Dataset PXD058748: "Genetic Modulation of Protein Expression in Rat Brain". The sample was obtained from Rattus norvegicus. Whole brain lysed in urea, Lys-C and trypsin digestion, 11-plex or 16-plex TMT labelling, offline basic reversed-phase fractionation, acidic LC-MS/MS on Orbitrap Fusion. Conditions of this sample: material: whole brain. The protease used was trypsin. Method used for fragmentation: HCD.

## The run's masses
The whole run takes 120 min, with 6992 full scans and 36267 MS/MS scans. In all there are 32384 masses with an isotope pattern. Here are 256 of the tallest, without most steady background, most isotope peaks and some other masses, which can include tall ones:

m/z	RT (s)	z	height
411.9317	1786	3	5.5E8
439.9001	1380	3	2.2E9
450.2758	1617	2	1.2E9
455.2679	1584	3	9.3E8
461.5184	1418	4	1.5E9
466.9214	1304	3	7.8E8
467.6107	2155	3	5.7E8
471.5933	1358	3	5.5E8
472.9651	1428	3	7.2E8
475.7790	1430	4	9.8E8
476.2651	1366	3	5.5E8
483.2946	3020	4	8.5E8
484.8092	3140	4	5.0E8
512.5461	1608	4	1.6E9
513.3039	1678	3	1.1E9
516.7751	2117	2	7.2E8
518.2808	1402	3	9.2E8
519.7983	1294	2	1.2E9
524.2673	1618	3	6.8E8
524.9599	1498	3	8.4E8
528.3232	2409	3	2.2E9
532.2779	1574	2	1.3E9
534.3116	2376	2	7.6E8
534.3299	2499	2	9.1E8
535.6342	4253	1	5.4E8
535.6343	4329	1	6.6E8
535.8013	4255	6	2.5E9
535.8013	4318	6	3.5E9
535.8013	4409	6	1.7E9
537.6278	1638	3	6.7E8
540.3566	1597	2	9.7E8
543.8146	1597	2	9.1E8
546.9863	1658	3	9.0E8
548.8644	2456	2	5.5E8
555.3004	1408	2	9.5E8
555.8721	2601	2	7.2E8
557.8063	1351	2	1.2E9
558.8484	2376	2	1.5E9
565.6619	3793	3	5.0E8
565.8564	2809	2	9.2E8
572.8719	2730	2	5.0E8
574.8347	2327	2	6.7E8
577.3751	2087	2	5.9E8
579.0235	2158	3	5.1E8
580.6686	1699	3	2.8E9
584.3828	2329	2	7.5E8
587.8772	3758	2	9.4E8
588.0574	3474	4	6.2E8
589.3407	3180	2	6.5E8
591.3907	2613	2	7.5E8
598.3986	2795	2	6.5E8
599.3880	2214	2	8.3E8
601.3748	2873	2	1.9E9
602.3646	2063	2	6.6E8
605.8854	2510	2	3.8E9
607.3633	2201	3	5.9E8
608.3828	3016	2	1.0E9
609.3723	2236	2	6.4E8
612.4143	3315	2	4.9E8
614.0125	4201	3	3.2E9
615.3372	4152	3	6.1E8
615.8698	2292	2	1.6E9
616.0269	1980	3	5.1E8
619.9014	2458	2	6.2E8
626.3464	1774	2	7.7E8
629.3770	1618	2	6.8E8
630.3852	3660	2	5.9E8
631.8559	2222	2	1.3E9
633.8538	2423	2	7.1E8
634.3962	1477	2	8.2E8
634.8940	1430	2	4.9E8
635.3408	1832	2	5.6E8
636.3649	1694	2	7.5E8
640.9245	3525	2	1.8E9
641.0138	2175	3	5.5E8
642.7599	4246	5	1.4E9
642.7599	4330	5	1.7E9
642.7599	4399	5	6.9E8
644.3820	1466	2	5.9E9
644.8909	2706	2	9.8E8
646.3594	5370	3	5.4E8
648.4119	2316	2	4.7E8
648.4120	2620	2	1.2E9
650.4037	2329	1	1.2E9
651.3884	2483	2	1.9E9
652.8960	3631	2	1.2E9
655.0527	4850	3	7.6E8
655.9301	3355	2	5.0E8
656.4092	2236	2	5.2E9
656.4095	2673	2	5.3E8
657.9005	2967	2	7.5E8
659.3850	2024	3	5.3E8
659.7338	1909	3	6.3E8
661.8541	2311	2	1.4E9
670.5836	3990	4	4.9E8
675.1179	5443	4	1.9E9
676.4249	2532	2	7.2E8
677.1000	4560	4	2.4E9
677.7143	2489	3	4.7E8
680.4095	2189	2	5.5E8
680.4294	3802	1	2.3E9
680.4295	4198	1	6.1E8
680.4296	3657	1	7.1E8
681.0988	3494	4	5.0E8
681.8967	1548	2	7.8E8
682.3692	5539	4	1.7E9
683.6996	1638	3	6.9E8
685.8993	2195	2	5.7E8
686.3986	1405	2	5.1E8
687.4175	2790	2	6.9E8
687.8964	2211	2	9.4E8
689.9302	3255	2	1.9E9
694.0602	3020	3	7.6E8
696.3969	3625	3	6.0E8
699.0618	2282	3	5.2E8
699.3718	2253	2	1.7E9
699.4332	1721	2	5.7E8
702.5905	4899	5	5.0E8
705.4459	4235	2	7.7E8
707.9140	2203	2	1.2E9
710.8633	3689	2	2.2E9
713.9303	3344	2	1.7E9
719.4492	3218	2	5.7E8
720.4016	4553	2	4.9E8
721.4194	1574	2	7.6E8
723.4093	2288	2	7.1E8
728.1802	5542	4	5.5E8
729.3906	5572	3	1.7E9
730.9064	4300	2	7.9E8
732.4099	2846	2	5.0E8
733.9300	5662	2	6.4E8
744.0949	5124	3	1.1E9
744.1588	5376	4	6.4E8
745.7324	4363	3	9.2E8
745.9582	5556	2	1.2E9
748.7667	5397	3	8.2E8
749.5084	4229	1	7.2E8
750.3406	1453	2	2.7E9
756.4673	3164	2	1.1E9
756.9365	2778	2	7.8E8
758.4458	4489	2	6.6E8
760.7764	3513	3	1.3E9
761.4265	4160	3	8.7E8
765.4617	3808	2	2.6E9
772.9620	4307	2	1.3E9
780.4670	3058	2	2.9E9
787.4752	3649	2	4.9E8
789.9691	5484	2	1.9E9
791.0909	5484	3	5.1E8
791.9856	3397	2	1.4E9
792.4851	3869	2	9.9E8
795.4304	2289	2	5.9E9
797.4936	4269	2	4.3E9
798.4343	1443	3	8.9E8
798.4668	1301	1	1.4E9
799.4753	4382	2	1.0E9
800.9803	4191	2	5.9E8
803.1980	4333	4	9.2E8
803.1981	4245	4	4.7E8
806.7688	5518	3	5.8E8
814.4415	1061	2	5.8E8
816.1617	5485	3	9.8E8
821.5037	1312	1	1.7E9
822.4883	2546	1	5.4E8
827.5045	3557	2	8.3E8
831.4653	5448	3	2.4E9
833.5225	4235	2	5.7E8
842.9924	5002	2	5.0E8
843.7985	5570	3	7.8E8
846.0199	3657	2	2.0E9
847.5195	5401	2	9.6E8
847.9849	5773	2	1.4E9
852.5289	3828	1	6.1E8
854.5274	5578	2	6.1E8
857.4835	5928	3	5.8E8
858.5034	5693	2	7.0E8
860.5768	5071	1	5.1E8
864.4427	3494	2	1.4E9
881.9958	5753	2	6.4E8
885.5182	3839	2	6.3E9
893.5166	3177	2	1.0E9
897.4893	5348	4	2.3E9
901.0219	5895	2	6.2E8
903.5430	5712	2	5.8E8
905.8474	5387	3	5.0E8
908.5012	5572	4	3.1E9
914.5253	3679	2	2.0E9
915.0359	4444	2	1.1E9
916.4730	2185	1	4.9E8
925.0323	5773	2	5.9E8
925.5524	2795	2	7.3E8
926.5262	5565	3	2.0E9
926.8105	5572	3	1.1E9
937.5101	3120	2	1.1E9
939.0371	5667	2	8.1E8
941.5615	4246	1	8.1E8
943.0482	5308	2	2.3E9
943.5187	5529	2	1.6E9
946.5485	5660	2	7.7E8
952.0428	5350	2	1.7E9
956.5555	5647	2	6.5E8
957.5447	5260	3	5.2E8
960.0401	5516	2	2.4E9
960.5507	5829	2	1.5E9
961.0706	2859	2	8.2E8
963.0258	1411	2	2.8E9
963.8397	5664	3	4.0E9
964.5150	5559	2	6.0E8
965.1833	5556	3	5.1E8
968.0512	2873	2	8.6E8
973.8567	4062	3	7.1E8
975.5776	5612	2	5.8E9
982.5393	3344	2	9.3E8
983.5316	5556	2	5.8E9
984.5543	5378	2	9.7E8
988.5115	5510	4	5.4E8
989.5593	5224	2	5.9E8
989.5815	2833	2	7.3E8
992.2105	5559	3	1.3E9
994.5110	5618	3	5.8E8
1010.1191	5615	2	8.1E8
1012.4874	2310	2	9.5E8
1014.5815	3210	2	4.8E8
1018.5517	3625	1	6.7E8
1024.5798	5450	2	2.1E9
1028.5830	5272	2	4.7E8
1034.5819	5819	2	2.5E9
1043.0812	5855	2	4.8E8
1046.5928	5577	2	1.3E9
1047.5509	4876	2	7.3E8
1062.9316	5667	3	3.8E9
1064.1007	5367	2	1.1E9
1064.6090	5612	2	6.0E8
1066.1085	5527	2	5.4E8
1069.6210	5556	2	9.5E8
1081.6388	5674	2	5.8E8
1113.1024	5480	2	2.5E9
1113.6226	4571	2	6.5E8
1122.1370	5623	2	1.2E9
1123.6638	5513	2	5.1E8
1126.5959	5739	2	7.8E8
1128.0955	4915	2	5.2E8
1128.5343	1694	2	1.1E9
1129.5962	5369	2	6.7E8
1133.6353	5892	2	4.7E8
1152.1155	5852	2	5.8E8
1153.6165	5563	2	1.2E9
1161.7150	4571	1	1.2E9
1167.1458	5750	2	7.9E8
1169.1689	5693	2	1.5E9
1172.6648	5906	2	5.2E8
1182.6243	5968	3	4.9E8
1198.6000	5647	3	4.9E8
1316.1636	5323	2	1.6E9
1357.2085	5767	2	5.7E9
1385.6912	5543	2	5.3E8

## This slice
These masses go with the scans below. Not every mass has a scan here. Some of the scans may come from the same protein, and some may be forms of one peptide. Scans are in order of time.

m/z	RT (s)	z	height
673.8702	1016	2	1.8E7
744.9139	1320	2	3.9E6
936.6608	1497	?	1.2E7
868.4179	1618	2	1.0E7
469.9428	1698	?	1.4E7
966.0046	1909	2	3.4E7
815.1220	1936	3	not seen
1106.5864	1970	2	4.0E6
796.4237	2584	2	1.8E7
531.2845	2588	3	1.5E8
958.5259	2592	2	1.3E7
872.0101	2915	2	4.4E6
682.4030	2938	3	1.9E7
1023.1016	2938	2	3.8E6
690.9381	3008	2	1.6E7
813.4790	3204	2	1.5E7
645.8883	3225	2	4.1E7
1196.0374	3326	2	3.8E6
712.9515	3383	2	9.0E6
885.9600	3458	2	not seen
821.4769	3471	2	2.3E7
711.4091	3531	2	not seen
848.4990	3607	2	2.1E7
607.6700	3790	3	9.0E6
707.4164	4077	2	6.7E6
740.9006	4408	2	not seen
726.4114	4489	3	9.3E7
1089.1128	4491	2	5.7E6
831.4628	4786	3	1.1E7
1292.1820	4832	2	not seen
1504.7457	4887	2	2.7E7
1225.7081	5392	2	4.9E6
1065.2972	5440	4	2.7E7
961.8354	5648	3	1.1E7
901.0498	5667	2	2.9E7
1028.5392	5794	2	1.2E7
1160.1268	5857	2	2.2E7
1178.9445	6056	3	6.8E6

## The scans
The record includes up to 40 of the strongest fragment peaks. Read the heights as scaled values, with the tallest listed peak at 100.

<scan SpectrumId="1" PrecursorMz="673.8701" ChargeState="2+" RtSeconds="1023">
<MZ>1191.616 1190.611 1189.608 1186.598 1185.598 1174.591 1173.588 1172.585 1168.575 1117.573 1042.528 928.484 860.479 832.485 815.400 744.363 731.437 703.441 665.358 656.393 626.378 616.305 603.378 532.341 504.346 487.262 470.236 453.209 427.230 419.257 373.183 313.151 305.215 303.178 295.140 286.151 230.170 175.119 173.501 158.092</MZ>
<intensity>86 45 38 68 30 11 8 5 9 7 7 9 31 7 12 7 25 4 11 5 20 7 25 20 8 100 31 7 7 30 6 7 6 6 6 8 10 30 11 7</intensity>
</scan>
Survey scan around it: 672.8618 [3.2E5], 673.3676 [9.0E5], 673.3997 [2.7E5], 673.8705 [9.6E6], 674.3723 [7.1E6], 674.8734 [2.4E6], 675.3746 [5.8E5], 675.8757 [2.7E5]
Possible peptides:
1. (+304.21)-NLAQEPSQR: very strong
Identified fragments: y1 = 175.119 | y2 = 303.178 | y4 = 487.262 | y5 = 616.305 | y6 = 744.363 | y7 = 815.400 | y8 = 928.484 | b1 = 419.257 | b2 = 532.341 | b3 = 603.378 | b4 = 731.437 | b5 = 860.479 | y1-17 = 158.092 | y2-17 = 286.151 | y3-17 = 373.183 | y4-17 = 470.236 | a2 = 504.346 | a4 = 703.441 | a5 = 832.485 | precursor-17^2+ = 665.358 | internal PSQ-18 = 295.140 | internal PSQ = 313.151 | tag ion = 305.215

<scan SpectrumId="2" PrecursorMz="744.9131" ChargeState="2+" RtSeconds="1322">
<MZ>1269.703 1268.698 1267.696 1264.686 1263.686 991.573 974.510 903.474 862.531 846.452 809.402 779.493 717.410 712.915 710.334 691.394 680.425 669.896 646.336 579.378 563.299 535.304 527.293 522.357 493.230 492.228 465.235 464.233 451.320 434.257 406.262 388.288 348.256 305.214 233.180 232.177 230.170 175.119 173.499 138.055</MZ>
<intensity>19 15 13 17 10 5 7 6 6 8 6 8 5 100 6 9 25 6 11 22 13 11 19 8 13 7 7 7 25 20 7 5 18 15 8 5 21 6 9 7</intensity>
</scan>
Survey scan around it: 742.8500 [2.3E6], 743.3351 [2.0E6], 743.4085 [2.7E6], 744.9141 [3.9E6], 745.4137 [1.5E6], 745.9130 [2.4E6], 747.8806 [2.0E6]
Possible peptides:
1. (+304.21)-EEM(+15.99)VTGAK(+304.21): very strong
Identified fragments: y1 = 451.320 | y2 = 522.357 | y3 = 579.378 | y4 = 680.425 | y5 = 779.493 | b1 = 434.257 | b2 = 563.299 | b3 = 710.334 | b4 = 809.402 | y6-64 = 862.531 | y7-64 = 991.573 | b3-64 = 646.336 | b5-64 = 846.452 | b6-64 = 903.474 | b7-64 = 974.510 | a1 = 406.262 | a2 = 535.304 | precursor-64^2+ = 712.915 | tag ion = 305.214

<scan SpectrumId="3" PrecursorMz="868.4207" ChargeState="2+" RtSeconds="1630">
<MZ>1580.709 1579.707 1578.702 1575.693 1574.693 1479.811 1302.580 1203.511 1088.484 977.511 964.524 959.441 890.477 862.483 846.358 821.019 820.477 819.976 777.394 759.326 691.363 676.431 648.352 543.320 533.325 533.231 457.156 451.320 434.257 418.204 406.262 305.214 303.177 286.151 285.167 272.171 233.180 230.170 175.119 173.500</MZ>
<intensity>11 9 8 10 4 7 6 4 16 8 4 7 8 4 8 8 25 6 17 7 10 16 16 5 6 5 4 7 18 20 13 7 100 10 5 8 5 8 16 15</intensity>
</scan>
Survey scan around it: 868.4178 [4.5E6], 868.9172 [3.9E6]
Possible peptides:
1. (+304.21)-EVDEISPEDDQR: very strong
Identified fragments: y1 = 175.119 | y2 = 303.177 | y3 = 418.204 | y4 = 533.231 | y6 = 759.326 | y7 = 846.358 | y8 = 959.441 | y9 = 1088.484 | y10 = 1203.511 | y11 = 1302.580 | b1 = 434.257 | b2 = 533.325 | b3 = 648.352 | b4 = 777.394 | b5 = 890.477 | b6 = 977.511 | y2-18 = 285.167 | y2-17 = 286.151 | a1 = 406.262 | a5 = 862.483 | internal PEDD = 457.156 | tag ion = 305.214

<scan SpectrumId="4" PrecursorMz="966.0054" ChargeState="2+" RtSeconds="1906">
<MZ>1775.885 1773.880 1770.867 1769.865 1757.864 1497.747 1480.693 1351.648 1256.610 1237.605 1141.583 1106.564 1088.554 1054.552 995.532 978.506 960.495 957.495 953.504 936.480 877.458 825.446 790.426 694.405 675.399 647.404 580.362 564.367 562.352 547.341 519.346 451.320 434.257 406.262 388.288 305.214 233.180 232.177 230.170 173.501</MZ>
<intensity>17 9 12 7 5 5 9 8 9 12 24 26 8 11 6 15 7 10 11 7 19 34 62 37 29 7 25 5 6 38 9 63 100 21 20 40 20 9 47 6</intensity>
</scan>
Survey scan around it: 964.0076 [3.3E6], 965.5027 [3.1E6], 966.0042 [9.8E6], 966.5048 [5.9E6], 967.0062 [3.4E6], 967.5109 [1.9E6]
Possible peptides:
1. (+304.21)-ELQDSTQMNEK(+304.21): very strong
Identified fragments: y1 = 451.320 | y2 = 580.362 | y3 = 694.405 | y4 = 825.446 | y5 = 953.504 | y6 = 1054.552 | y7 = 1141.583 | y8 = 1256.610 | y10 = 1497.747 | b1 = 434.257 | b2 = 547.341 | b3 = 675.399 | b4 = 790.426 | b5 = 877.458 | b6 = 978.506 | b7 = 1106.564 | b8 = 1237.605 | b9 = 1351.648 | b10 = 1480.693 | y2-18 = 562.352 | y5-17 = 936.480 | b6-18 = 960.495 | b7-18 = 1088.554 | a1 = 406.262 | a2 = 519.346 | a3 = 647.404 | precursor-17^2+ = 957.495 | tag ion = 305.214

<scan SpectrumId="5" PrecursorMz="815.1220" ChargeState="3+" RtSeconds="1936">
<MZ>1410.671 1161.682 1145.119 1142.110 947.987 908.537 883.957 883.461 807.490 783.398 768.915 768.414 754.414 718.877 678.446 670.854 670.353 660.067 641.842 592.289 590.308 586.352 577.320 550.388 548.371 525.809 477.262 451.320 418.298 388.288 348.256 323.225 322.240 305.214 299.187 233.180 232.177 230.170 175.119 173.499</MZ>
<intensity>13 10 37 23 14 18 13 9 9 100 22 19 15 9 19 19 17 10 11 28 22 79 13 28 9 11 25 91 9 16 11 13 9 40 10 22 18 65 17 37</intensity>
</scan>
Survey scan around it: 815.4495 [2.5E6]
Possible peptides:
1. (+304.21)-GDDK(+304.21)EEGPVTEQVK(+304.21): very strong
Identified fragments: y1 = 451.320 | y2 = 550.388 | y3 = 678.446 | y4 = 807.490 | y5 = 908.537 | y8 = 1161.682 | b2 = 477.262 | b3 = 592.289 | b5^2+ = 577.320 | b6^2+ = 641.842 | b7^2+ = 670.353 | b8^2+ = 718.877 | b9^2+ = 768.414 | b11^2+ = 883.461 | tag ion = 305.214 | b7^2+ isotope = 670.854 | b9^2+ isotope = 768.915 | b11^2+ isotope = 883.957

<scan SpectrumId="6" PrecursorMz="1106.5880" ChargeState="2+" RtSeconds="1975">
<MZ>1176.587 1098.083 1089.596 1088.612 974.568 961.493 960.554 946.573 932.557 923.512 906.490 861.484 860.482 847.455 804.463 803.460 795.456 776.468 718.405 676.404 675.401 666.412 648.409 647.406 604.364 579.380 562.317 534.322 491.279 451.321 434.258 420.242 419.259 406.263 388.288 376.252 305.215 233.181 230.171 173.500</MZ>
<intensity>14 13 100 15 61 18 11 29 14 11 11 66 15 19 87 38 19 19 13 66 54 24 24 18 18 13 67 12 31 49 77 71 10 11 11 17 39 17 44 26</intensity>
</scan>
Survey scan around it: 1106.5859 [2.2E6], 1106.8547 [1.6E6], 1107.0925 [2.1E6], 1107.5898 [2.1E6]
Possible peptides:
1. (+304.21)-DALNENSQLQESQK(+304.21): very strong
Identified fragments: y1 = 451.321 | y2 = 579.380 | y3 = 666.412 | y4 = 795.456 | y5 = 923.512 | b1 = 420.242 | b2 = 491.279 | b3 = 604.364 | b4 = 718.405 | b5 = 847.455 | b6 = 961.493 | b8 = 1176.587 | y5-17 = 906.490 | precursor-17^2+ = 1098.083 | tag ion = 305.215

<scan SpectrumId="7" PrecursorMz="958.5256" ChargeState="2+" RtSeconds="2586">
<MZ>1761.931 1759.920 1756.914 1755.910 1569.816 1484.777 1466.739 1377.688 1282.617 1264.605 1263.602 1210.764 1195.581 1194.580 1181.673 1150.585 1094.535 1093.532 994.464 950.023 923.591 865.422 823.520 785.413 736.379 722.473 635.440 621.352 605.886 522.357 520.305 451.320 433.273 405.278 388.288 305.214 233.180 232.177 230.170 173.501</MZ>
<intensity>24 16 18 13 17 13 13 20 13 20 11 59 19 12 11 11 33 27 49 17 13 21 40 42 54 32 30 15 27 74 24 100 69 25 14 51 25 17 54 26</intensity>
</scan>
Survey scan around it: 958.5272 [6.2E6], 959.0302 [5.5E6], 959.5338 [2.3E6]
Possible peptides:
1. (+304.21)-QSTDEEVTSLAK(+304.21): very strong
Identified fragments: y1 = 451.320 | y2 = 522.357 | y3 = 635.440 | y4 = 722.473 | y5 = 823.520 | b1 = 433.273 | b2 = 520.305 | b3 = 621.352 | b4 = 736.379 | b5 = 865.422 | b6 = 994.464 | b7 = 1093.532 | b8 = 1194.580 | b9-18 = 1263.602 | a1 = 405.278 | tag ion = 305.214 | b7 isotope = 1094.535

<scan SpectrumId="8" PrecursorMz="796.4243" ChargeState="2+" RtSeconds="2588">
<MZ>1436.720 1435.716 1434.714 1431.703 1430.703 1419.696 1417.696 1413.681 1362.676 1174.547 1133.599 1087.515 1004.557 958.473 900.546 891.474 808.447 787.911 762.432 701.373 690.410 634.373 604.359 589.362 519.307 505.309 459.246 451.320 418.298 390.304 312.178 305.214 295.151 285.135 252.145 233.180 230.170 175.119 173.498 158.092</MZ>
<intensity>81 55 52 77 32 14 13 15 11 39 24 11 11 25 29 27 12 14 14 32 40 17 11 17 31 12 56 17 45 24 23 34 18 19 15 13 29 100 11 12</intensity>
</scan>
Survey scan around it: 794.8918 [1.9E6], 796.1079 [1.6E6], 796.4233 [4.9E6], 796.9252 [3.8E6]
Possible peptides:
1. (+304.21)-LSEQELEFHR: very strong
Identified fragments: y1 = 175.119 | y2 = 312.178 | y3 = 459.246 | y5 = 701.373 | y7 = 958.473 | y8 = 1087.515 | y9 = 1174.547 | b1 = 418.298 | b3 = 634.373 | b4 = 762.432 | b5 = 891.474 | b6 = 1004.557 | b7 = 1133.599 | y1-17 = 158.092 | y2-17 = 295.151 | a1 = 390.304 | precursor-17^2+ = 787.911 | internal FH = 285.135 | tag ion = 305.214
Further peaks fit a co-eluting peptide: (+304.21)-NGLTPLHVAAHYDNQK(+304.21) (3+, m/z 796.11): y1 = 451.320 | b3 = 589.362 | b4 = 690.410 | y4 = 808.447 | b6 = 900.546

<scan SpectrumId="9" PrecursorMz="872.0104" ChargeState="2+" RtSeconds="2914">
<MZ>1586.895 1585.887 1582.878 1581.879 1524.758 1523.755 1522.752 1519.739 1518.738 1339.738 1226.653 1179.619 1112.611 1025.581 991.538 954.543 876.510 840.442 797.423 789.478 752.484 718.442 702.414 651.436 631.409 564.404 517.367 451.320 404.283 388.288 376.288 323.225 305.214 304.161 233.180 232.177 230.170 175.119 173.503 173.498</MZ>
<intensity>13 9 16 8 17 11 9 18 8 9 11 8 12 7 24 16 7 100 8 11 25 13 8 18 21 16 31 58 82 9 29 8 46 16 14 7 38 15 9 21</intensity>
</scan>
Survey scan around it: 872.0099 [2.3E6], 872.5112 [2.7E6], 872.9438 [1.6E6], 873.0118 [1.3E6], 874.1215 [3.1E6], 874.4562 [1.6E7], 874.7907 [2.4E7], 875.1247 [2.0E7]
Possible peptides:
1. (+304.21)-VLNSASDTSLK(+304.21): very strong
Identified fragments: y1 = 451.320 | y2 = 564.404 | y3 = 651.436 | y4 = 752.484 | y6 = 954.543 | y7 = 1025.581 | y8 = 1112.611 | y9 = 1226.653 | y10 = 1339.738 | b1 = 404.283 | b2 = 517.367 | b3 = 631.409 | b4 = 718.442 | b5 = 789.478 | b6 = 876.510 | b7 = 991.538 | b9 = 1179.619 | a1 = 376.288 | tag ion = 305.214

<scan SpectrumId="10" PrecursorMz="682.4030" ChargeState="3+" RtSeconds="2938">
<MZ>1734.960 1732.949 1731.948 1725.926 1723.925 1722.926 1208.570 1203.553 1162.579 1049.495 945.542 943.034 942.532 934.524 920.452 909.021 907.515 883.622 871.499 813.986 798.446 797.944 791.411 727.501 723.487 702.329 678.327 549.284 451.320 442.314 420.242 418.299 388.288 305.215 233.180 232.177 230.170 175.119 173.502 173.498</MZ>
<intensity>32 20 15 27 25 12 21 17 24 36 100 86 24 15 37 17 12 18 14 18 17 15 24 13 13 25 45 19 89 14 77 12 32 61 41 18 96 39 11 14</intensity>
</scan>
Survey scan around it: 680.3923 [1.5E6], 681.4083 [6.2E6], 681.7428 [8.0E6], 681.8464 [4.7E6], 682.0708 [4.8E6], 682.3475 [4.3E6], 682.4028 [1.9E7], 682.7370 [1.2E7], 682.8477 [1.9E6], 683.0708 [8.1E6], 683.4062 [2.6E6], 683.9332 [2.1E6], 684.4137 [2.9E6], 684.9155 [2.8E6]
Possible peptides:
1. (+304.21)-DEELEEIK(+304.21)K(+304.21): very strong
Identified fragments: y1 = 451.320 | y2 = 883.622 | y2^2+ = 442.314 | b1 = 420.242 | b2 = 549.284 | b3 = 678.327 | b4 = 791.411 | b5 = 920.452 | b6 = 1049.495 | b7 = 1162.579 | b8^2+ = 797.944 | tag ion = 305.215 | b8^2+ isotope = 798.446

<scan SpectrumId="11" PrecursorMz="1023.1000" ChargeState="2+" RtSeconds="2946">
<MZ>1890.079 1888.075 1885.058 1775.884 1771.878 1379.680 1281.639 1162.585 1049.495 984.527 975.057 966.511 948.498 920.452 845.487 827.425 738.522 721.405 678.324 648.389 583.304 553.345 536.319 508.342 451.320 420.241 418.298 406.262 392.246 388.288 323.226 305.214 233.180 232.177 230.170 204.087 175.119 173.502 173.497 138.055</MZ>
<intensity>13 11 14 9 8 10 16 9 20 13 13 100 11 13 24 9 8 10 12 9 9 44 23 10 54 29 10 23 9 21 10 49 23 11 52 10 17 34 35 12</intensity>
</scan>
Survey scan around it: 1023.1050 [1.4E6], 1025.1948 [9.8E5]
Same neutral mass as scan 10, in a different charge state and at about the same time. Shared peaks include scan 10's b1, b3, b5, b6, b7 and y1.
Possible peptides:
1. (+304.21)-DEELEEIK(+304.21)K(+304.21): very strong
Identified fragments: y1 = 451.320 | b1 = 420.241 | b3 = 678.324 | b5 = 920.452 | b6 = 1049.495 | b7 = 1162.585 | a1 = 392.246 | tag ion = 305.214

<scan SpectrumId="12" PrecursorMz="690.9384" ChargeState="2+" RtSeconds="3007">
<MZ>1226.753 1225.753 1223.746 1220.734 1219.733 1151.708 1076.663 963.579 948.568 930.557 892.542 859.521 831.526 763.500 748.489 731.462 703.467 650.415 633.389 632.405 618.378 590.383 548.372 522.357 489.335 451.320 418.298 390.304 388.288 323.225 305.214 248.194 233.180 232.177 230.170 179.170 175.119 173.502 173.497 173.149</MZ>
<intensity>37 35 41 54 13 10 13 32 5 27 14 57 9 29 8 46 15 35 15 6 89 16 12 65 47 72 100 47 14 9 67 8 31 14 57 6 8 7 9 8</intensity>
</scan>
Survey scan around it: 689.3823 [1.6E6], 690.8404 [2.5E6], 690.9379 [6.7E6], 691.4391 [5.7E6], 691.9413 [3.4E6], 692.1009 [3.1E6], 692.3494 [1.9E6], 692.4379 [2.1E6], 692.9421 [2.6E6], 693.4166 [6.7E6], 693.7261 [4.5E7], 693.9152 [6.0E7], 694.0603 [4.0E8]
Possible peptides:
1. (+304.21)-LAELQAK(+304.21): very strong
Identified fragments: y1 = 451.320 | y2 = 522.357 | y3 = 650.415 | y4 = 763.500 | y5 = 892.542 | y6 = 963.579 | b1 = 418.298 | b2 = 489.335 | b3 = 618.378 | b4 = 731.462 | b5 = 859.521 | b6 = 930.557 | y3-18 = 632.405 | y3-17 = 633.389 | a1 = 390.304 | a3 = 590.383 | a4 = 703.467 | a5 = 831.526 | tag ion = 305.214

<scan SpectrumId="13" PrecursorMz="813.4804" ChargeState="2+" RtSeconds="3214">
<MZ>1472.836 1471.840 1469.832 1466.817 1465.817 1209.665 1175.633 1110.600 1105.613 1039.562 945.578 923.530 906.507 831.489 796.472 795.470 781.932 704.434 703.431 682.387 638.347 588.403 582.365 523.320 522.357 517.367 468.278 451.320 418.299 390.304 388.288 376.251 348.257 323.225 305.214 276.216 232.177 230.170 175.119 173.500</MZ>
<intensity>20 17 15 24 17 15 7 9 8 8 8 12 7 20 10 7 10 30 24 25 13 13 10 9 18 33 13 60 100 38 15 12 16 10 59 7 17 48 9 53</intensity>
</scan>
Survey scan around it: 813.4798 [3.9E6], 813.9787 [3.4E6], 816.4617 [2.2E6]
Possible peptides:
1. (+304.21)-IVADQLC(+57.02)AK(+304.21): very strong
Identified fragments: y1 = 451.320 | y2 = 522.357 | y3 = 682.387 | y4 = 795.470 | y5 = 923.530 | b1 = 418.299 | b2 = 517.367 | b3 = 588.403 | b4 = 703.431 | b5 = 831.489 | b8 = 1175.633 | y5-17 = 906.507 | a1 = 390.304 | tag ion = 305.214

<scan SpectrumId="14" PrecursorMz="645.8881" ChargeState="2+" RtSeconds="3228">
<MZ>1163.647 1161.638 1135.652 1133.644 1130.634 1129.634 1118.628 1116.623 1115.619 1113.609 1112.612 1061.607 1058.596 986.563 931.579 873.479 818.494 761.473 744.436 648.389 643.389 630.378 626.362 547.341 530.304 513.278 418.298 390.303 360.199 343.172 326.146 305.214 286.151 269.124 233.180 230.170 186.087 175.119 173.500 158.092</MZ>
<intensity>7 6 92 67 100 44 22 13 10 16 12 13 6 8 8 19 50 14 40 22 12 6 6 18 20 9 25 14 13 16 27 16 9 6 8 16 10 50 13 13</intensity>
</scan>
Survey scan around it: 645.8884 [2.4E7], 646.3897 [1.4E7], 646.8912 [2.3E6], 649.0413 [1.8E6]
Possible peptides:
1. (+304.21)-LETLGIGQR: very strong
Identified fragments: y1 = 175.119 | y3 = 360.199 | y5 = 530.304 | y6 = 643.389 | y7 = 744.436 | y8 = 873.479 | b1 = 418.298 | b2 = 547.341 | b3 = 648.389 | b4 = 761.473 | b5 = 818.494 | b6 = 931.579 | y1-17 = 158.092 | y2-17 = 286.151 | y3-17 = 343.172 | y5-17 = 513.278 | y6-17 = 626.362 | b3-18 = 630.378 | a1 = 390.303 | internal GQ = 186.087 | tag ion = 305.214

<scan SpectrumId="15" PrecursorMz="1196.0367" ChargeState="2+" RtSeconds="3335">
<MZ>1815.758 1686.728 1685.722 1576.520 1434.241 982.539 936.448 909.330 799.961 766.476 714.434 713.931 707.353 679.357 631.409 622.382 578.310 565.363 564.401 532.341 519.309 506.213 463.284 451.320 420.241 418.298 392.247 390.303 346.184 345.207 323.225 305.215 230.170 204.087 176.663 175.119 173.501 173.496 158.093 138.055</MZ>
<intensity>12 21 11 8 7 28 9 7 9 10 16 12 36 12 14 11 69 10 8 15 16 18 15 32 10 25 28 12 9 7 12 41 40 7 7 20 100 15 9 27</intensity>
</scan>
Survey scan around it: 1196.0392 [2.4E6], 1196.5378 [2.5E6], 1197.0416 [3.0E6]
Possible peptides:
1. (+304.21)-SADEPMTTFVVC(+57.02)NEC(+57.02)GNR: strong
Identified fragments: y1 = 175.119 | y3 = 346.184 | y4 = 506.213 | y7 = 909.330 | b1 = 392.247 | b2 = 463.284 | b3 = 578.310 | b4 = 707.353 | y1-17 = 158.093 | a4 = 679.357 | tag ion = 305.215

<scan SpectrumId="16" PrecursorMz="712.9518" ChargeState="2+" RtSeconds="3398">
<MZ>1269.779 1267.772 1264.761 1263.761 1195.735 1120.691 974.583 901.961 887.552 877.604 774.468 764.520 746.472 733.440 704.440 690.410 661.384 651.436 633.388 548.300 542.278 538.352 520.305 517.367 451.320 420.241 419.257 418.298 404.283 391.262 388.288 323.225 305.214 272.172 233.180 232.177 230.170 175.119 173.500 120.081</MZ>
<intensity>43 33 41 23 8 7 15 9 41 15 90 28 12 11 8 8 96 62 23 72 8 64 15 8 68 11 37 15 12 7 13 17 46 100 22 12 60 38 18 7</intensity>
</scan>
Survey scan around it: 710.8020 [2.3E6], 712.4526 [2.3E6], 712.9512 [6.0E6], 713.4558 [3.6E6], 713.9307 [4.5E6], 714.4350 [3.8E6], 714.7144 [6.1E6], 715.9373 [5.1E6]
Possible peptides:
1. (+304.21)-NELLLSK(+304.21): very strong
Identified fragments: y1 = 451.320 | y2 = 538.352 | y3 = 651.436 | y4 = 764.520 | y5 = 877.604 | b1 = 419.257 | b2 = 548.300 | b3 = 661.384 | b4 = 774.468 | b5 = 887.552 | b6 = 974.583 | a1 = 391.262 | a2 = 520.305 | a3 = 633.388 | a4 = 746.472 | precursor-17^2+ = 704.440 | tag ion = 305.214

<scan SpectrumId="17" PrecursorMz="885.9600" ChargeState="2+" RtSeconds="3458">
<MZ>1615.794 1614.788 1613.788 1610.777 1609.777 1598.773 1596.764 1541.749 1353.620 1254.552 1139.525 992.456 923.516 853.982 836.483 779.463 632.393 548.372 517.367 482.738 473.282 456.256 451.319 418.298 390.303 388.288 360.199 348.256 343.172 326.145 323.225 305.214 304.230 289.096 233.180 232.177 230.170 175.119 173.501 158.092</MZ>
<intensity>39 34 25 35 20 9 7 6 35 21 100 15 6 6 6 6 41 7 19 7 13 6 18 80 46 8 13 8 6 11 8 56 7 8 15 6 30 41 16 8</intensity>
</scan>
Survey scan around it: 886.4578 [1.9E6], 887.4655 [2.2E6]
Possible peptides:
1. (+304.21)-IVDFGSSC(+57.02)QLGQR: very strong
Identified fragments: y1 = 175.119 | y3 = 360.199 | y4 = 473.282 | y9 = 992.456 | y10 = 1139.525 | y11 = 1254.552 | y12 = 1353.620 | b1 = 418.298 | b2 = 517.367 | b3 = 632.393 | b4 = 779.463 | b5 = 836.483 | b6 = 923.516 | y1-17 = 158.092 | y3-17 = 343.172 | y4-17 = 456.256 | a1 = 390.303 | internal C(+57.02)Q = 289.096 | tag ion = 305.214

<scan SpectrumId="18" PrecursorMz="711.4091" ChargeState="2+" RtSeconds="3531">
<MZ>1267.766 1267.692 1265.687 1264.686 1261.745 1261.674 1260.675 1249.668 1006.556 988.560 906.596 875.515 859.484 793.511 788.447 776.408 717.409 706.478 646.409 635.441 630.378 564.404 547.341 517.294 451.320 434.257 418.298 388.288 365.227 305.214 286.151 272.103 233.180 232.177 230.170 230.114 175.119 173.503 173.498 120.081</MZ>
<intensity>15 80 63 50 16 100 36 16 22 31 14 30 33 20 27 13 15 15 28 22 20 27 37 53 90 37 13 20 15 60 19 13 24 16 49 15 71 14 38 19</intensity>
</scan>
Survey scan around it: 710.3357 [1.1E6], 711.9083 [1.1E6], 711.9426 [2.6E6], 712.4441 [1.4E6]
Possible peptides:
1. (+304.21)-ELVTQMIQR: very strong
Identified fragments: y1 = 175.119 | y6 = 776.408 | y8 = 988.560 | b1 = 434.257 | b2 = 547.341 | b3 = 646.409 | b5 = 875.515 | b6 = 1006.556 | y2-17 = 286.151 | tag ion = 305.214

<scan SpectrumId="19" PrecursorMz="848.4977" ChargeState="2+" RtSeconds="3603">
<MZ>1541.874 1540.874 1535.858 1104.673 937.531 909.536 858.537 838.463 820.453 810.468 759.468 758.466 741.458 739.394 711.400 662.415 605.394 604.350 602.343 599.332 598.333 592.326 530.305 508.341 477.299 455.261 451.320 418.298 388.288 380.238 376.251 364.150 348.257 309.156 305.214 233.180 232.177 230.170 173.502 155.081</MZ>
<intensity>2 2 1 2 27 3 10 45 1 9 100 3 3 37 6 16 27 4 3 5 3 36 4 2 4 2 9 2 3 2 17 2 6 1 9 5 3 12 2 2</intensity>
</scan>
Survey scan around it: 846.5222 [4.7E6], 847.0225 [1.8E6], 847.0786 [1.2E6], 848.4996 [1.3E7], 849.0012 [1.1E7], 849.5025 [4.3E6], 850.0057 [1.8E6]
Possible peptides:
1. (+304.21)-ATDFVVPGPGK(+304.21): very strong
Identified fragments: y1 = 451.320 | y2 = 508.341 | y3 = 605.394 | y4 = 662.415 | y5 = 759.468 | y5^2+ = 380.238 | y6 = 858.537 | y8 = 1104.673 | b1 = 376.251 | b2 = 477.299 | b3 = 592.326 | b4 = 739.394 | b5 = 838.463 | b6 = 937.531 | b5-18 = 820.453 | a1 = 348.257 | a4 = 711.400 | a5 = 810.468 | a6 = 909.536 | internal PG = 155.081 | internal PGPG = 309.156 | internal TDF = 364.150 | tag ion = 305.214

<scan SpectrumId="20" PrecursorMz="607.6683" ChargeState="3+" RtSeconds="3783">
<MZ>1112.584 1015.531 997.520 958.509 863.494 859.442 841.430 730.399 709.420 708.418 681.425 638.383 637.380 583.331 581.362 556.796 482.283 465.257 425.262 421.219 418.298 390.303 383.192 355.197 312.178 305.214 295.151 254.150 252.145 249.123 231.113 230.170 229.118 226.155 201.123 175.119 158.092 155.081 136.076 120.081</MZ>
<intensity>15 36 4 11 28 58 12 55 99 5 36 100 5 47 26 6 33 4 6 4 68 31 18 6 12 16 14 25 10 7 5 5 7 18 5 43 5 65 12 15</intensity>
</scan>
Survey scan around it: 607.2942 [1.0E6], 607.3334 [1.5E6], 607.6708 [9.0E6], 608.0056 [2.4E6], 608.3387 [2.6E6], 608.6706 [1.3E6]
Possible peptides:
1. (+304.21)-IYGAPGVEFTGLHR: very strong
Identified fragments: y1 = 175.119 | y2 = 312.178 | y3 = 425.262 | y4 = 482.283 | y5 = 583.331 | y6 = 730.399 | y7 = 859.442 | y8 = 958.509 | y9 = 1015.531 | y10 = 1112.584 | y10^2+ = 556.796 | b1 = 418.298 | b2 = 581.362 | b3 = 638.383 | b4 = 709.420 | b6 = 863.494 | y1-17 = 158.092 | y2-17 = 295.151 | y4-17 = 465.257 | y7-18 = 841.430 | y7-18^2+ = 421.219 | y9-18 = 997.520 | a1 = 390.303 | a4 = 681.425 | internal PG = 155.081 | internal VE-28 = 201.123 | internal VE = 229.118 | internal FT-18 = 231.113 | internal FT = 249.123 | internal PGV = 254.150 | internal PGVE = 383.192 | imm(F) = 120.081 | imm(Y) = 136.076 | tag ion = 305.214

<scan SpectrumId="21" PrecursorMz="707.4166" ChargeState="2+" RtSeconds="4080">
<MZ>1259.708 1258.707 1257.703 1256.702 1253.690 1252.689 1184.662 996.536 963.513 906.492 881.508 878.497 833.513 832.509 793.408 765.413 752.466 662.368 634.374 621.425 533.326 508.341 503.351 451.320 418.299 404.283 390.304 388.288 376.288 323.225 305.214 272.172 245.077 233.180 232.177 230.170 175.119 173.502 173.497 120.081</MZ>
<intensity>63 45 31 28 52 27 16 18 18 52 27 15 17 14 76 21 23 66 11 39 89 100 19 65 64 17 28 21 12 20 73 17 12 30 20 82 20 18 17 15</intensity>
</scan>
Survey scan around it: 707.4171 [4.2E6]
Possible peptides:
1. (+304.21)-LDEMLGK(+304.21): very strong
Identified fragments: y1 = 451.320 | y2 = 508.341 | y3 = 621.425 | y4 = 752.466 | y5 = 881.508 | y6 = 996.536 | b1 = 418.299 | b2 = 533.326 | b3 = 662.368 | b4 = 793.408 | b5 = 906.492 | b6 = 963.513 | a1 = 390.304 | a3 = 634.374 | a4 = 765.413 | a5 = 878.497 | internal DE = 245.077 | tag ion = 305.214

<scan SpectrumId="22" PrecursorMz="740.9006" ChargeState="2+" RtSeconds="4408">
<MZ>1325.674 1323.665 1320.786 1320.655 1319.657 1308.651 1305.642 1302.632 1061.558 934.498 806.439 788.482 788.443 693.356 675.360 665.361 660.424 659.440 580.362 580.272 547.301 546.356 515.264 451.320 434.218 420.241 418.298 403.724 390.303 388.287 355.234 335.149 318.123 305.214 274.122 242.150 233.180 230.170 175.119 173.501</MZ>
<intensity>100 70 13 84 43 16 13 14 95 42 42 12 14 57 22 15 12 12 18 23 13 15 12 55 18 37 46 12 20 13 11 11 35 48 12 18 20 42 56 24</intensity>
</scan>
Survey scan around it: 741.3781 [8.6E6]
Possible peptides:
1. (+304.21)-DC(+57.02)LLQIVC(+57.02)R: very strong
Identified fragments: y1 = 175.119 | y2 = 335.149 | y3 = 434.218 | y4 = 547.301 | y5 = 675.360 | y6 = 788.443 | y8 = 1061.558 | b1 = 420.241 | b2 = 580.272 | b3 = 693.356 | b4 = 806.439 | b5 = 934.498 | y2-17 = 318.123 | a3 = 665.361 | internal LLQ = 355.234 | internal C(+57.02)LLQ = 515.264 | tag ion = 305.214

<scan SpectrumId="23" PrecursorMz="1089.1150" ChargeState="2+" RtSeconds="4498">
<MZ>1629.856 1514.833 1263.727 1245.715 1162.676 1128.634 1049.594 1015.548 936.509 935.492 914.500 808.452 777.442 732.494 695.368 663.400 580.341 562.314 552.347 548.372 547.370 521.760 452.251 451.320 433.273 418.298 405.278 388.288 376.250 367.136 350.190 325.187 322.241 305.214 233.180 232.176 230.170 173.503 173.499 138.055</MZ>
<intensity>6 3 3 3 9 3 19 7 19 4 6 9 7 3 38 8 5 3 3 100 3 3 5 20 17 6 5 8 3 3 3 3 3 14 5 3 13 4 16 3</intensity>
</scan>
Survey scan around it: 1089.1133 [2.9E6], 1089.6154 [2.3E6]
Possible peptides:
1. (+304.21)-QFDIQLLTHNDPK(+304.21): very strong
Identified fragments: y1 = 451.320 | y2 = 548.372 | y3 = 663.400 | y4 = 777.442 | y5 = 914.500 | y6 = 1015.548 | y7 = 1128.634 | b1 = 433.273 | b2 = 580.341 | b3 = 695.368 | b4 = 808.452 | b5 = 936.509 | b6 = 1049.594 | b7 = 1162.676 | b8 = 1263.727 | b10 = 1514.833 | b11 = 1629.856 | b8-18 = 1245.715 | a1 = 405.278 | a2 = 552.347 | internal HND = 367.136 | tag ion = 305.214

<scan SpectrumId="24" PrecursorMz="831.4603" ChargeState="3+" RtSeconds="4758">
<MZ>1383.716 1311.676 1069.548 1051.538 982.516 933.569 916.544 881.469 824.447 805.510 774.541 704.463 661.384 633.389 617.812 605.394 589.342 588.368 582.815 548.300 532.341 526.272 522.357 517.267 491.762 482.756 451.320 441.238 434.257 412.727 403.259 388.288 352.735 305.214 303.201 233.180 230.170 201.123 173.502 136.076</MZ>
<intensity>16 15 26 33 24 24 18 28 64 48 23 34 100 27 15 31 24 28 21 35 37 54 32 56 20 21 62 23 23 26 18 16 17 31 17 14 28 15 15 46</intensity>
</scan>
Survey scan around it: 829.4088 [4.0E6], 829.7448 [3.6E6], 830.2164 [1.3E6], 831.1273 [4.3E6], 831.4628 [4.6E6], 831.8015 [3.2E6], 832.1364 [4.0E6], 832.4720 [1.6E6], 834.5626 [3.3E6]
Possible peptides:
1. (+304.21)-ENLYGTSLEAIQTVM(+15.99)AK(+304.21): very strong
Identified fragments: y1 = 451.320 | y2 = 522.357 | b1 = 434.257 | b2 = 548.300 | b3 = 661.384 | b4 = 824.447 | b5 = 881.469 | b6 = 982.516 | b7 = 1069.548 | b9 = 1311.676 | y3-64 = 605.394 | y4-64 = 704.463 | y5-64 = 805.510 | y6-64 = 933.569 | b7-18 = 1051.538 | a3 = 633.389 | internal SL = 201.123 | imm(Y) = 136.076 | tag ion = 305.214

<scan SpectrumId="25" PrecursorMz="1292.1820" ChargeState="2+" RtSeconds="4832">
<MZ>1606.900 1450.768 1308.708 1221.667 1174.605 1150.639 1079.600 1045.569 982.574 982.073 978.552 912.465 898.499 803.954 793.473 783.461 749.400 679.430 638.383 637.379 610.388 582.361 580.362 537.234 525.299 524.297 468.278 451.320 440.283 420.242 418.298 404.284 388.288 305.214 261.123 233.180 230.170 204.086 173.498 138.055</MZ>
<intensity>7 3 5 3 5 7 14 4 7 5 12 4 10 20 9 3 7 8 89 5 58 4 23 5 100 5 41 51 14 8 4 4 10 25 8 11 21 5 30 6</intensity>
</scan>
Possible peptides:
1. (+304.21)-YGIPYFETSAATGQNVEK(+304.21): very strong
Identified fragments: y1 = 451.320 | y2 = 580.362 | y3 = 679.430 | y4 = 793.473 | y6 = 978.552 | y7 = 1079.600 | y8 = 1150.639 | y9 = 1221.667 | y10 = 1308.708 | b1 = 468.278 | b2 = 525.299 | b3 = 638.383 | b5 = 898.499 | b6 = 1045.569 | b7 = 1174.605 | a1 = 440.283 | a3 = 610.388 | internal PY = 261.123 | internal PYFE = 537.234 | tag ion = 305.214

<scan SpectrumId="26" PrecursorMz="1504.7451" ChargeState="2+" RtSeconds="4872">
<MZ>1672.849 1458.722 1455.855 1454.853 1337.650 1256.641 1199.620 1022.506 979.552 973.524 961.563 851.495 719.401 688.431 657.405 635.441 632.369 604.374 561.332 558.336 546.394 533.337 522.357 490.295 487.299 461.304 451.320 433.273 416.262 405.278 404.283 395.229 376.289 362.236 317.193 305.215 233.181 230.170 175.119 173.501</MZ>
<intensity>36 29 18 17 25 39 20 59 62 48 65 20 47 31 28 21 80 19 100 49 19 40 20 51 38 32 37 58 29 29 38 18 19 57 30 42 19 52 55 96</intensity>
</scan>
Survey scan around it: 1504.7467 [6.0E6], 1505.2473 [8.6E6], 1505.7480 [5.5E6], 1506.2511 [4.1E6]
Possible peptides:
1. (+304.21)-GAGAASSTDSLDTLSNGPEGC(+57.02)VVAAVAAR: very strong
Identified fragments: y1 = 175.119 | y3 = 317.193 | y4 = 416.262 | y5 = 487.299 | y6 = 558.336 | y7 = 657.405 | y10 = 973.524 | y12 = 1199.620 | y13 = 1256.641 | b1 = 362.236 | b2 = 433.273 | b3 = 490.295 | b4 = 561.332 | b5 = 632.369 | b6 = 719.401 | b9 = 1022.506 | b12 = 1337.650 | a2 = 405.278 | a4 = 533.337 | a5 = 604.374 | tag ion = 305.215

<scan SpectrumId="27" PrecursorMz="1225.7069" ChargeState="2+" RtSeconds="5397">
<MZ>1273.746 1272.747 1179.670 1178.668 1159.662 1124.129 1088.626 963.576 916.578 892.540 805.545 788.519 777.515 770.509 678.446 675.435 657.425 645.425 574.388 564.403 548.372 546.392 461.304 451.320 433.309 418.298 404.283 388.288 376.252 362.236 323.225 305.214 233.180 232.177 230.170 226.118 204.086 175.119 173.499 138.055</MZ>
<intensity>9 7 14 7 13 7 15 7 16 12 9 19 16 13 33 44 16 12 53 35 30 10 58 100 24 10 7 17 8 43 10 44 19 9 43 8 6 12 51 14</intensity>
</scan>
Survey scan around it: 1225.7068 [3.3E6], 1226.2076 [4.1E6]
Possible peptides:
1. (+304.21)-GVLTLQGDALSQADVNLK(+304.21): very strong
Identified fragments: y1 = 451.320 | y2 = 564.403 | y3 = 678.446 | y4 = 777.515 | y5 = 892.540 | y6 = 963.576 | y8 = 1178.668 | b1 = 362.236 | b2 = 461.304 | b3 = 574.388 | b4 = 675.435 | b5 = 788.519 | b6 = 916.578 | b8 = 1088.626 | b9 = 1159.662 | b10 = 1272.747 | y9-18 = 1273.746 | b4-18 = 657.425 | b5-18 = 770.509 | a2 = 433.309 | a3 = 546.392 | tag ion = 305.214

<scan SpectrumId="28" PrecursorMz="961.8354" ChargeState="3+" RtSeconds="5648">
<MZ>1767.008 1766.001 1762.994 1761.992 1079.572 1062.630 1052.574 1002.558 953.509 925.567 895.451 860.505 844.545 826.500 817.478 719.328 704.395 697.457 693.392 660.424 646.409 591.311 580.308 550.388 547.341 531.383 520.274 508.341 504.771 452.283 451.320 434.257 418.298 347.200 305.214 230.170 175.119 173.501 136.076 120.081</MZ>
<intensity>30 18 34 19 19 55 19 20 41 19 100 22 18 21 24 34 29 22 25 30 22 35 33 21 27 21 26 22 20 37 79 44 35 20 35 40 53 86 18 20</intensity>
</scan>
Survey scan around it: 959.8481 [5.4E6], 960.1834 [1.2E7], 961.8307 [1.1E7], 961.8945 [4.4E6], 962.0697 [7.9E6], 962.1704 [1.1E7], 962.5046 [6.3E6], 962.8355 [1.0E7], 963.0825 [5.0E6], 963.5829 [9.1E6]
Possible peptides:
1. (+304.21)-GMSISDLAGTLSTDDLNALIAHAHR: strong
Identified fragments: y1 = 175.119 | y4 = 520.274 | y5 = 591.311 | y6 = 704.395 | y7 = 817.478 | y9 = 1002.558 | b3 = 580.308 | b4 = 693.392 | b6 = 895.451 | b8 = 1079.572 | tag ion = 305.214

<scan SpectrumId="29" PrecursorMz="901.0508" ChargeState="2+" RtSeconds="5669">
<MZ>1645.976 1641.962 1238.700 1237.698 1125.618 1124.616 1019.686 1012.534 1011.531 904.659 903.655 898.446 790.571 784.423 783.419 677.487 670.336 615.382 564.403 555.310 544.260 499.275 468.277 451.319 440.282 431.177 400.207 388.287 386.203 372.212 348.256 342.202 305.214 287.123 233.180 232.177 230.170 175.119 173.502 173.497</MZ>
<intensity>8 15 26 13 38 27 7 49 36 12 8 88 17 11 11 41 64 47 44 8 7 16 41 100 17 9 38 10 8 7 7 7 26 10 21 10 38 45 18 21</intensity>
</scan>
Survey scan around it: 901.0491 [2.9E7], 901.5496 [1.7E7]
Possible peptides:
1. (+304.21)-YSDIDIILLK(+304.21): very strong
Identified fragments: y1 = 451.319 | y2 = 564.403 | y3 = 677.487 | y4 = 790.571 | y5 = 903.655 | b1 = 468.277 | b2 = 555.310 | b3 = 670.336 | b4 = 783.419 | b5 = 898.446 | b6 = 1011.531 | b7 = 1124.616 | b8 = 1237.698 | y8-17^2+ = 615.382 | a1 = 440.282 | internal IDI = 342.202 | internal SDID = 431.177 | tag ion = 305.214

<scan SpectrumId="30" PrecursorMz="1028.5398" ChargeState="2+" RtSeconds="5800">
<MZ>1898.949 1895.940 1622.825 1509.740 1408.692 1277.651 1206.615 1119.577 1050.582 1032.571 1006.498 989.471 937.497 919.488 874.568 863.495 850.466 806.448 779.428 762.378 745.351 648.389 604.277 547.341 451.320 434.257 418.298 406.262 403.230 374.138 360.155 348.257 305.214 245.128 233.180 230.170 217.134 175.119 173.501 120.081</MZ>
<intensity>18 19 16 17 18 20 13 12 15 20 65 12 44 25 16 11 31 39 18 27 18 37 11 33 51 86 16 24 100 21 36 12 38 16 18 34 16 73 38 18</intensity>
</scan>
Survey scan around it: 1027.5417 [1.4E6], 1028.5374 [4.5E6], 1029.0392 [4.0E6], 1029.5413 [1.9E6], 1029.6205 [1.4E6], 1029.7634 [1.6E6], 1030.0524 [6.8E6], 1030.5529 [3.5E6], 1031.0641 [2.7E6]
Possible peptides:
1. (+304.21)-ELTMASLPFPFDVER: very strong
Identified fragments: y1 = 175.119 | y3 = 403.230 | y6 = 762.378 | y8 = 1006.498 | y9 = 1119.577 | y10 = 1206.615 | y11 = 1277.651 | y12 = 1408.692 | y13 = 1509.740 | y14 = 1622.825 | b1 = 434.257 | b2 = 547.341 | b3 = 648.389 | b4 = 779.428 | b5 = 850.466 | b6 = 937.497 | b7 = 1050.582 | y6-17 = 745.351 | y8-17 = 989.471 | b6-18 = 919.488 | b7-18 = 1032.571 | a1 = 406.262 | internal PF-28 = 217.134 | internal PF = 245.128 | internal PFD = 360.155 | internal PFPFD = 604.277 | imm(F) = 120.081 | tag ion = 305.214

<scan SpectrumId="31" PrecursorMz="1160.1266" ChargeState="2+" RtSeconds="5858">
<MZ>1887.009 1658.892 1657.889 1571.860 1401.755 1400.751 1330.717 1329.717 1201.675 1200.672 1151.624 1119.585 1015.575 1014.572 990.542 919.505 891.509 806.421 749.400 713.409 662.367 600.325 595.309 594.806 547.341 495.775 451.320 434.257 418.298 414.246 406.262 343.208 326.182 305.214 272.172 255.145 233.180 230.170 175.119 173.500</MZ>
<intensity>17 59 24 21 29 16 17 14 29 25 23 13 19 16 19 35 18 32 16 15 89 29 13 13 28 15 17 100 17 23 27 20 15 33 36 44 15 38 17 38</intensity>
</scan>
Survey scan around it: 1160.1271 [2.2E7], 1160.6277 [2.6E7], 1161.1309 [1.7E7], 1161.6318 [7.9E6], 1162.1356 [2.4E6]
Possible peptides:
1. (+304.21)-ELDSGLAESVSTLIWAAPR: very strong
Identified fragments: y1 = 175.119 | y2 = 272.172 | y3 = 343.208 | y4 = 414.246 | y5 = 600.325 | y6 = 713.409 | y9 = 1014.572 | y11 = 1200.672 | y12 = 1329.717 | y13 = 1400.751 | y16 = 1657.889 | b1 = 434.257 | b2 = 547.341 | b3 = 662.367 | b4 = 749.400 | b5 = 806.421 | b6 = 919.505 | b7 = 990.542 | b8 = 1119.585 | y2-17 = 255.145 | y3-17 = 326.182 | a1 = 406.262 | a6 = 891.509 | precursor-17^2+ = 1151.624 | tag ion = 305.214 | y9 isotope = 1015.575 | y11 isotope = 1201.675 | y12 isotope = 1330.717

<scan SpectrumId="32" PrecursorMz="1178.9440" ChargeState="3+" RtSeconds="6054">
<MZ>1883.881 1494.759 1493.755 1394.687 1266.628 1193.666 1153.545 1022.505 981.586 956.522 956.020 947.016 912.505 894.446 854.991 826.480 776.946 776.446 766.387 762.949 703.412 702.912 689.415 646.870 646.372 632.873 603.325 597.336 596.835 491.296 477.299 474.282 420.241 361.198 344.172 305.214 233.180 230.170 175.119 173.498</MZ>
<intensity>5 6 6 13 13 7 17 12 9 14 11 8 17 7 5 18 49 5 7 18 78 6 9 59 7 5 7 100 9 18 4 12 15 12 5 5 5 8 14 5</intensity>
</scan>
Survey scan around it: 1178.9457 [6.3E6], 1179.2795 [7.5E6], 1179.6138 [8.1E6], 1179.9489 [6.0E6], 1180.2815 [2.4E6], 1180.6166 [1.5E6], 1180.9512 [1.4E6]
Possible peptides:
1. (+304.21)-DK(+304.21)EPDVLFVGDSMVQLMQQYEIWR: very strong
Identified fragments: y1 = 175.119 | y2 = 361.198 | y3 = 474.282 | y4 = 603.325 | y5 = 766.387 | y6 = 894.446 | y7 = 1022.505 | y8 = 1153.545 | y9 = 1266.628 | y10 = 1394.687 | y11 = 1493.755 | y15 = 1883.881 | b1 = 420.241 | b3 = 981.586 | b3^2+ = 491.296 | b5 = 1193.666 | b5^2+ = 597.336 | b6^2+ = 646.870 | b7^2+ = 703.412 | b8^2+ = 776.946 | b9^2+ = 826.480 | b10^2+ = 854.991 | b11^2+ = 912.505 | b12^2+ = 956.020 | y2-17 = 344.172 | b12-18^2+ = 947.016 | tag ion = 305.214 | b12^2+ isotope = 956.522 | y11 isotope = 1494.759

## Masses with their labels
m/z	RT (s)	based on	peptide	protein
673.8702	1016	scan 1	(+304.21)-NLAQEPSQR	Llgl1
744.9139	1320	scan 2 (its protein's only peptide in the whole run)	(+304.21)-EEM(+15.99)VTGAK(+304.21)	Syvn1 (rests on one peptide)
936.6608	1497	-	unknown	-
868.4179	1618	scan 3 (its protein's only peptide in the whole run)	(+304.21)-EVDEISPEDDQR	Rbm15 (rests on one peptide)
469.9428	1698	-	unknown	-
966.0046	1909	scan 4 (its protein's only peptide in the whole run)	(+304.21)-ELQDSTQMNEK(+304.21)	Cul2 (rests on one peptide)
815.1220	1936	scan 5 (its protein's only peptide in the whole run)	(+304.21)-GDDK(+304.21)EEGPVTEQVK(+304.21)	Atxn2l (rests on one peptide)
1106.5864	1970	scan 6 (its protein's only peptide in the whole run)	(+304.21)-DALNENSQLQESQK(+304.21)	Mia2 (rests on one peptide)
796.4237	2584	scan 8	(+304.21)-LSEQELEFHR	Immt
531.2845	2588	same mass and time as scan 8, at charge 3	(+304.21)-LSEQELEFHR	Immt
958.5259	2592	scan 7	(+304.21)-QSTDEEVTSLAK(+304.21)	Tcea1
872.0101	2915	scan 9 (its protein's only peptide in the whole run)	(+304.21)-VLNSASDTSLK(+304.21)	Psd2 (rests on one peptide)
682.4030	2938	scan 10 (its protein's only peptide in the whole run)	(+304.21)-DEELEEIK(+304.21)K(+304.21)	Chp1 (rests on one peptide)
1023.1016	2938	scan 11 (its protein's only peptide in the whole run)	(+304.21)-DEELEEIK(+304.21)K(+304.21)	Chp1 (rests on one peptide)
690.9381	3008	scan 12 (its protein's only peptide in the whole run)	(+304.21)-LAELQAK(+304.21)	Programmed cell death protein 5 (A6JAC4) (rests on one peptide)
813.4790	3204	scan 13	(+304.21)-IVADQLC(+57.02)AK(+304.21)	Ist1
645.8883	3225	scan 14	(+304.21)-LETLGIGQR	Mat2b
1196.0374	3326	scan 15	(+304.21)-SADEPMTTFVVC(+57.02)NEC(+57.02)GNR	Tcea1
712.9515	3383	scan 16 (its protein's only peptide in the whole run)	(+304.21)-NELLLSK(+304.21)	Ccdc93 (rests on one peptide)
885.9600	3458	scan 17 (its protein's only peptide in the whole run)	(+304.21)-IVDFGSSC(+57.02)QLGQR	Dyrk1a (rests on one peptide)
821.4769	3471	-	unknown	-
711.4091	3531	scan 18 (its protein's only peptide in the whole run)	(+304.21)-ELVTQMIQR	Pik3r4 (rests on one peptide)
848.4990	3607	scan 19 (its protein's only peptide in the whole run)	(+304.21)-ATDFVVPGPGK(+304.21)	Idh1 (rests on one peptide)
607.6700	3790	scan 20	(+304.21)-IYGAPGVEFTGLHR	Llgl1
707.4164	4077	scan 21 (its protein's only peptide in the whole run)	(+304.21)-LDEMLGK(+304.21)	Smim12 (rests on one peptide)
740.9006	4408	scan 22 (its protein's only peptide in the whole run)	(+304.21)-DC(+57.02)LLQIVC(+57.02)R	Plekhb2 (rests on one peptide)
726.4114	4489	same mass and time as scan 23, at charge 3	(+304.21)-QFDIQLLTHNDPK(+304.21)	Gclm
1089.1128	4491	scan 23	(+304.21)-QFDIQLLTHNDPK(+304.21)	Gclm
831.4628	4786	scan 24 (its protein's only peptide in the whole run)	(+304.21)-ENLYGTSLEAIQTVM(+15.99)AK(+304.21)	Mpp3 (rests on one peptide)
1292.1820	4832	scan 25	(+304.21)-YGIPYFETSAATGQNVEK(+304.21)	Rab27b
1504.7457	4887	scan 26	(+304.21)-GAGAASSTDSLDTLSNGPEGC(+57.02)VVAAVAAR	Nefh
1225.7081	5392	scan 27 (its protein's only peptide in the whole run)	(+304.21)-GVLTLQGDALSQADVNLK(+304.21)	Rogdi (rests on one peptide)
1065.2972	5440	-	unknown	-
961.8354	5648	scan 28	(+304.21)-GMSISDLAGTLSTDDLNALIAHAHR	Immt
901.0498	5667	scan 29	(+304.21)-YSDIDIILLK(+304.21)	Tnpo1
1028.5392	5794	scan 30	(+304.21)-ELTMASLPFPFDVER	Xrn2
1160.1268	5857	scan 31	(+304.21)-ELDSGLAESVSTLIWAAPR	Ist1
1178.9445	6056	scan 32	(+304.21)-DK(+304.21)EPDVLFVGDSMVQLMQQYEIWR	Pafah1b2

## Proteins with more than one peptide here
- Scans 1 and 20: 2 peptides of Lethal(2) giant larvae protein homolog 1 (Llgl1, Q8K4K5). These scans cover residues 60-73 and 436-444 of its 1036 residues.
- Scans 7 and 15: 2 peptides of Transcription elongation factor A protein 1 (Tcea1, Q4KLL0). These scans cover residues 56-67 and 280-297 of its 301 residues.
- Scans 8 and 28: 2 peptides of MICOS complex subunit Mic60 (Immt, Q3KR86). These scans cover residues 338-362 and 469-478 of its 609 residues.
- Scans 13 and 31: 2 peptides of IST1 homolog (Ist1, Q568Z6). These scans cover residues 91-109 and 119-127 of its 366 residues.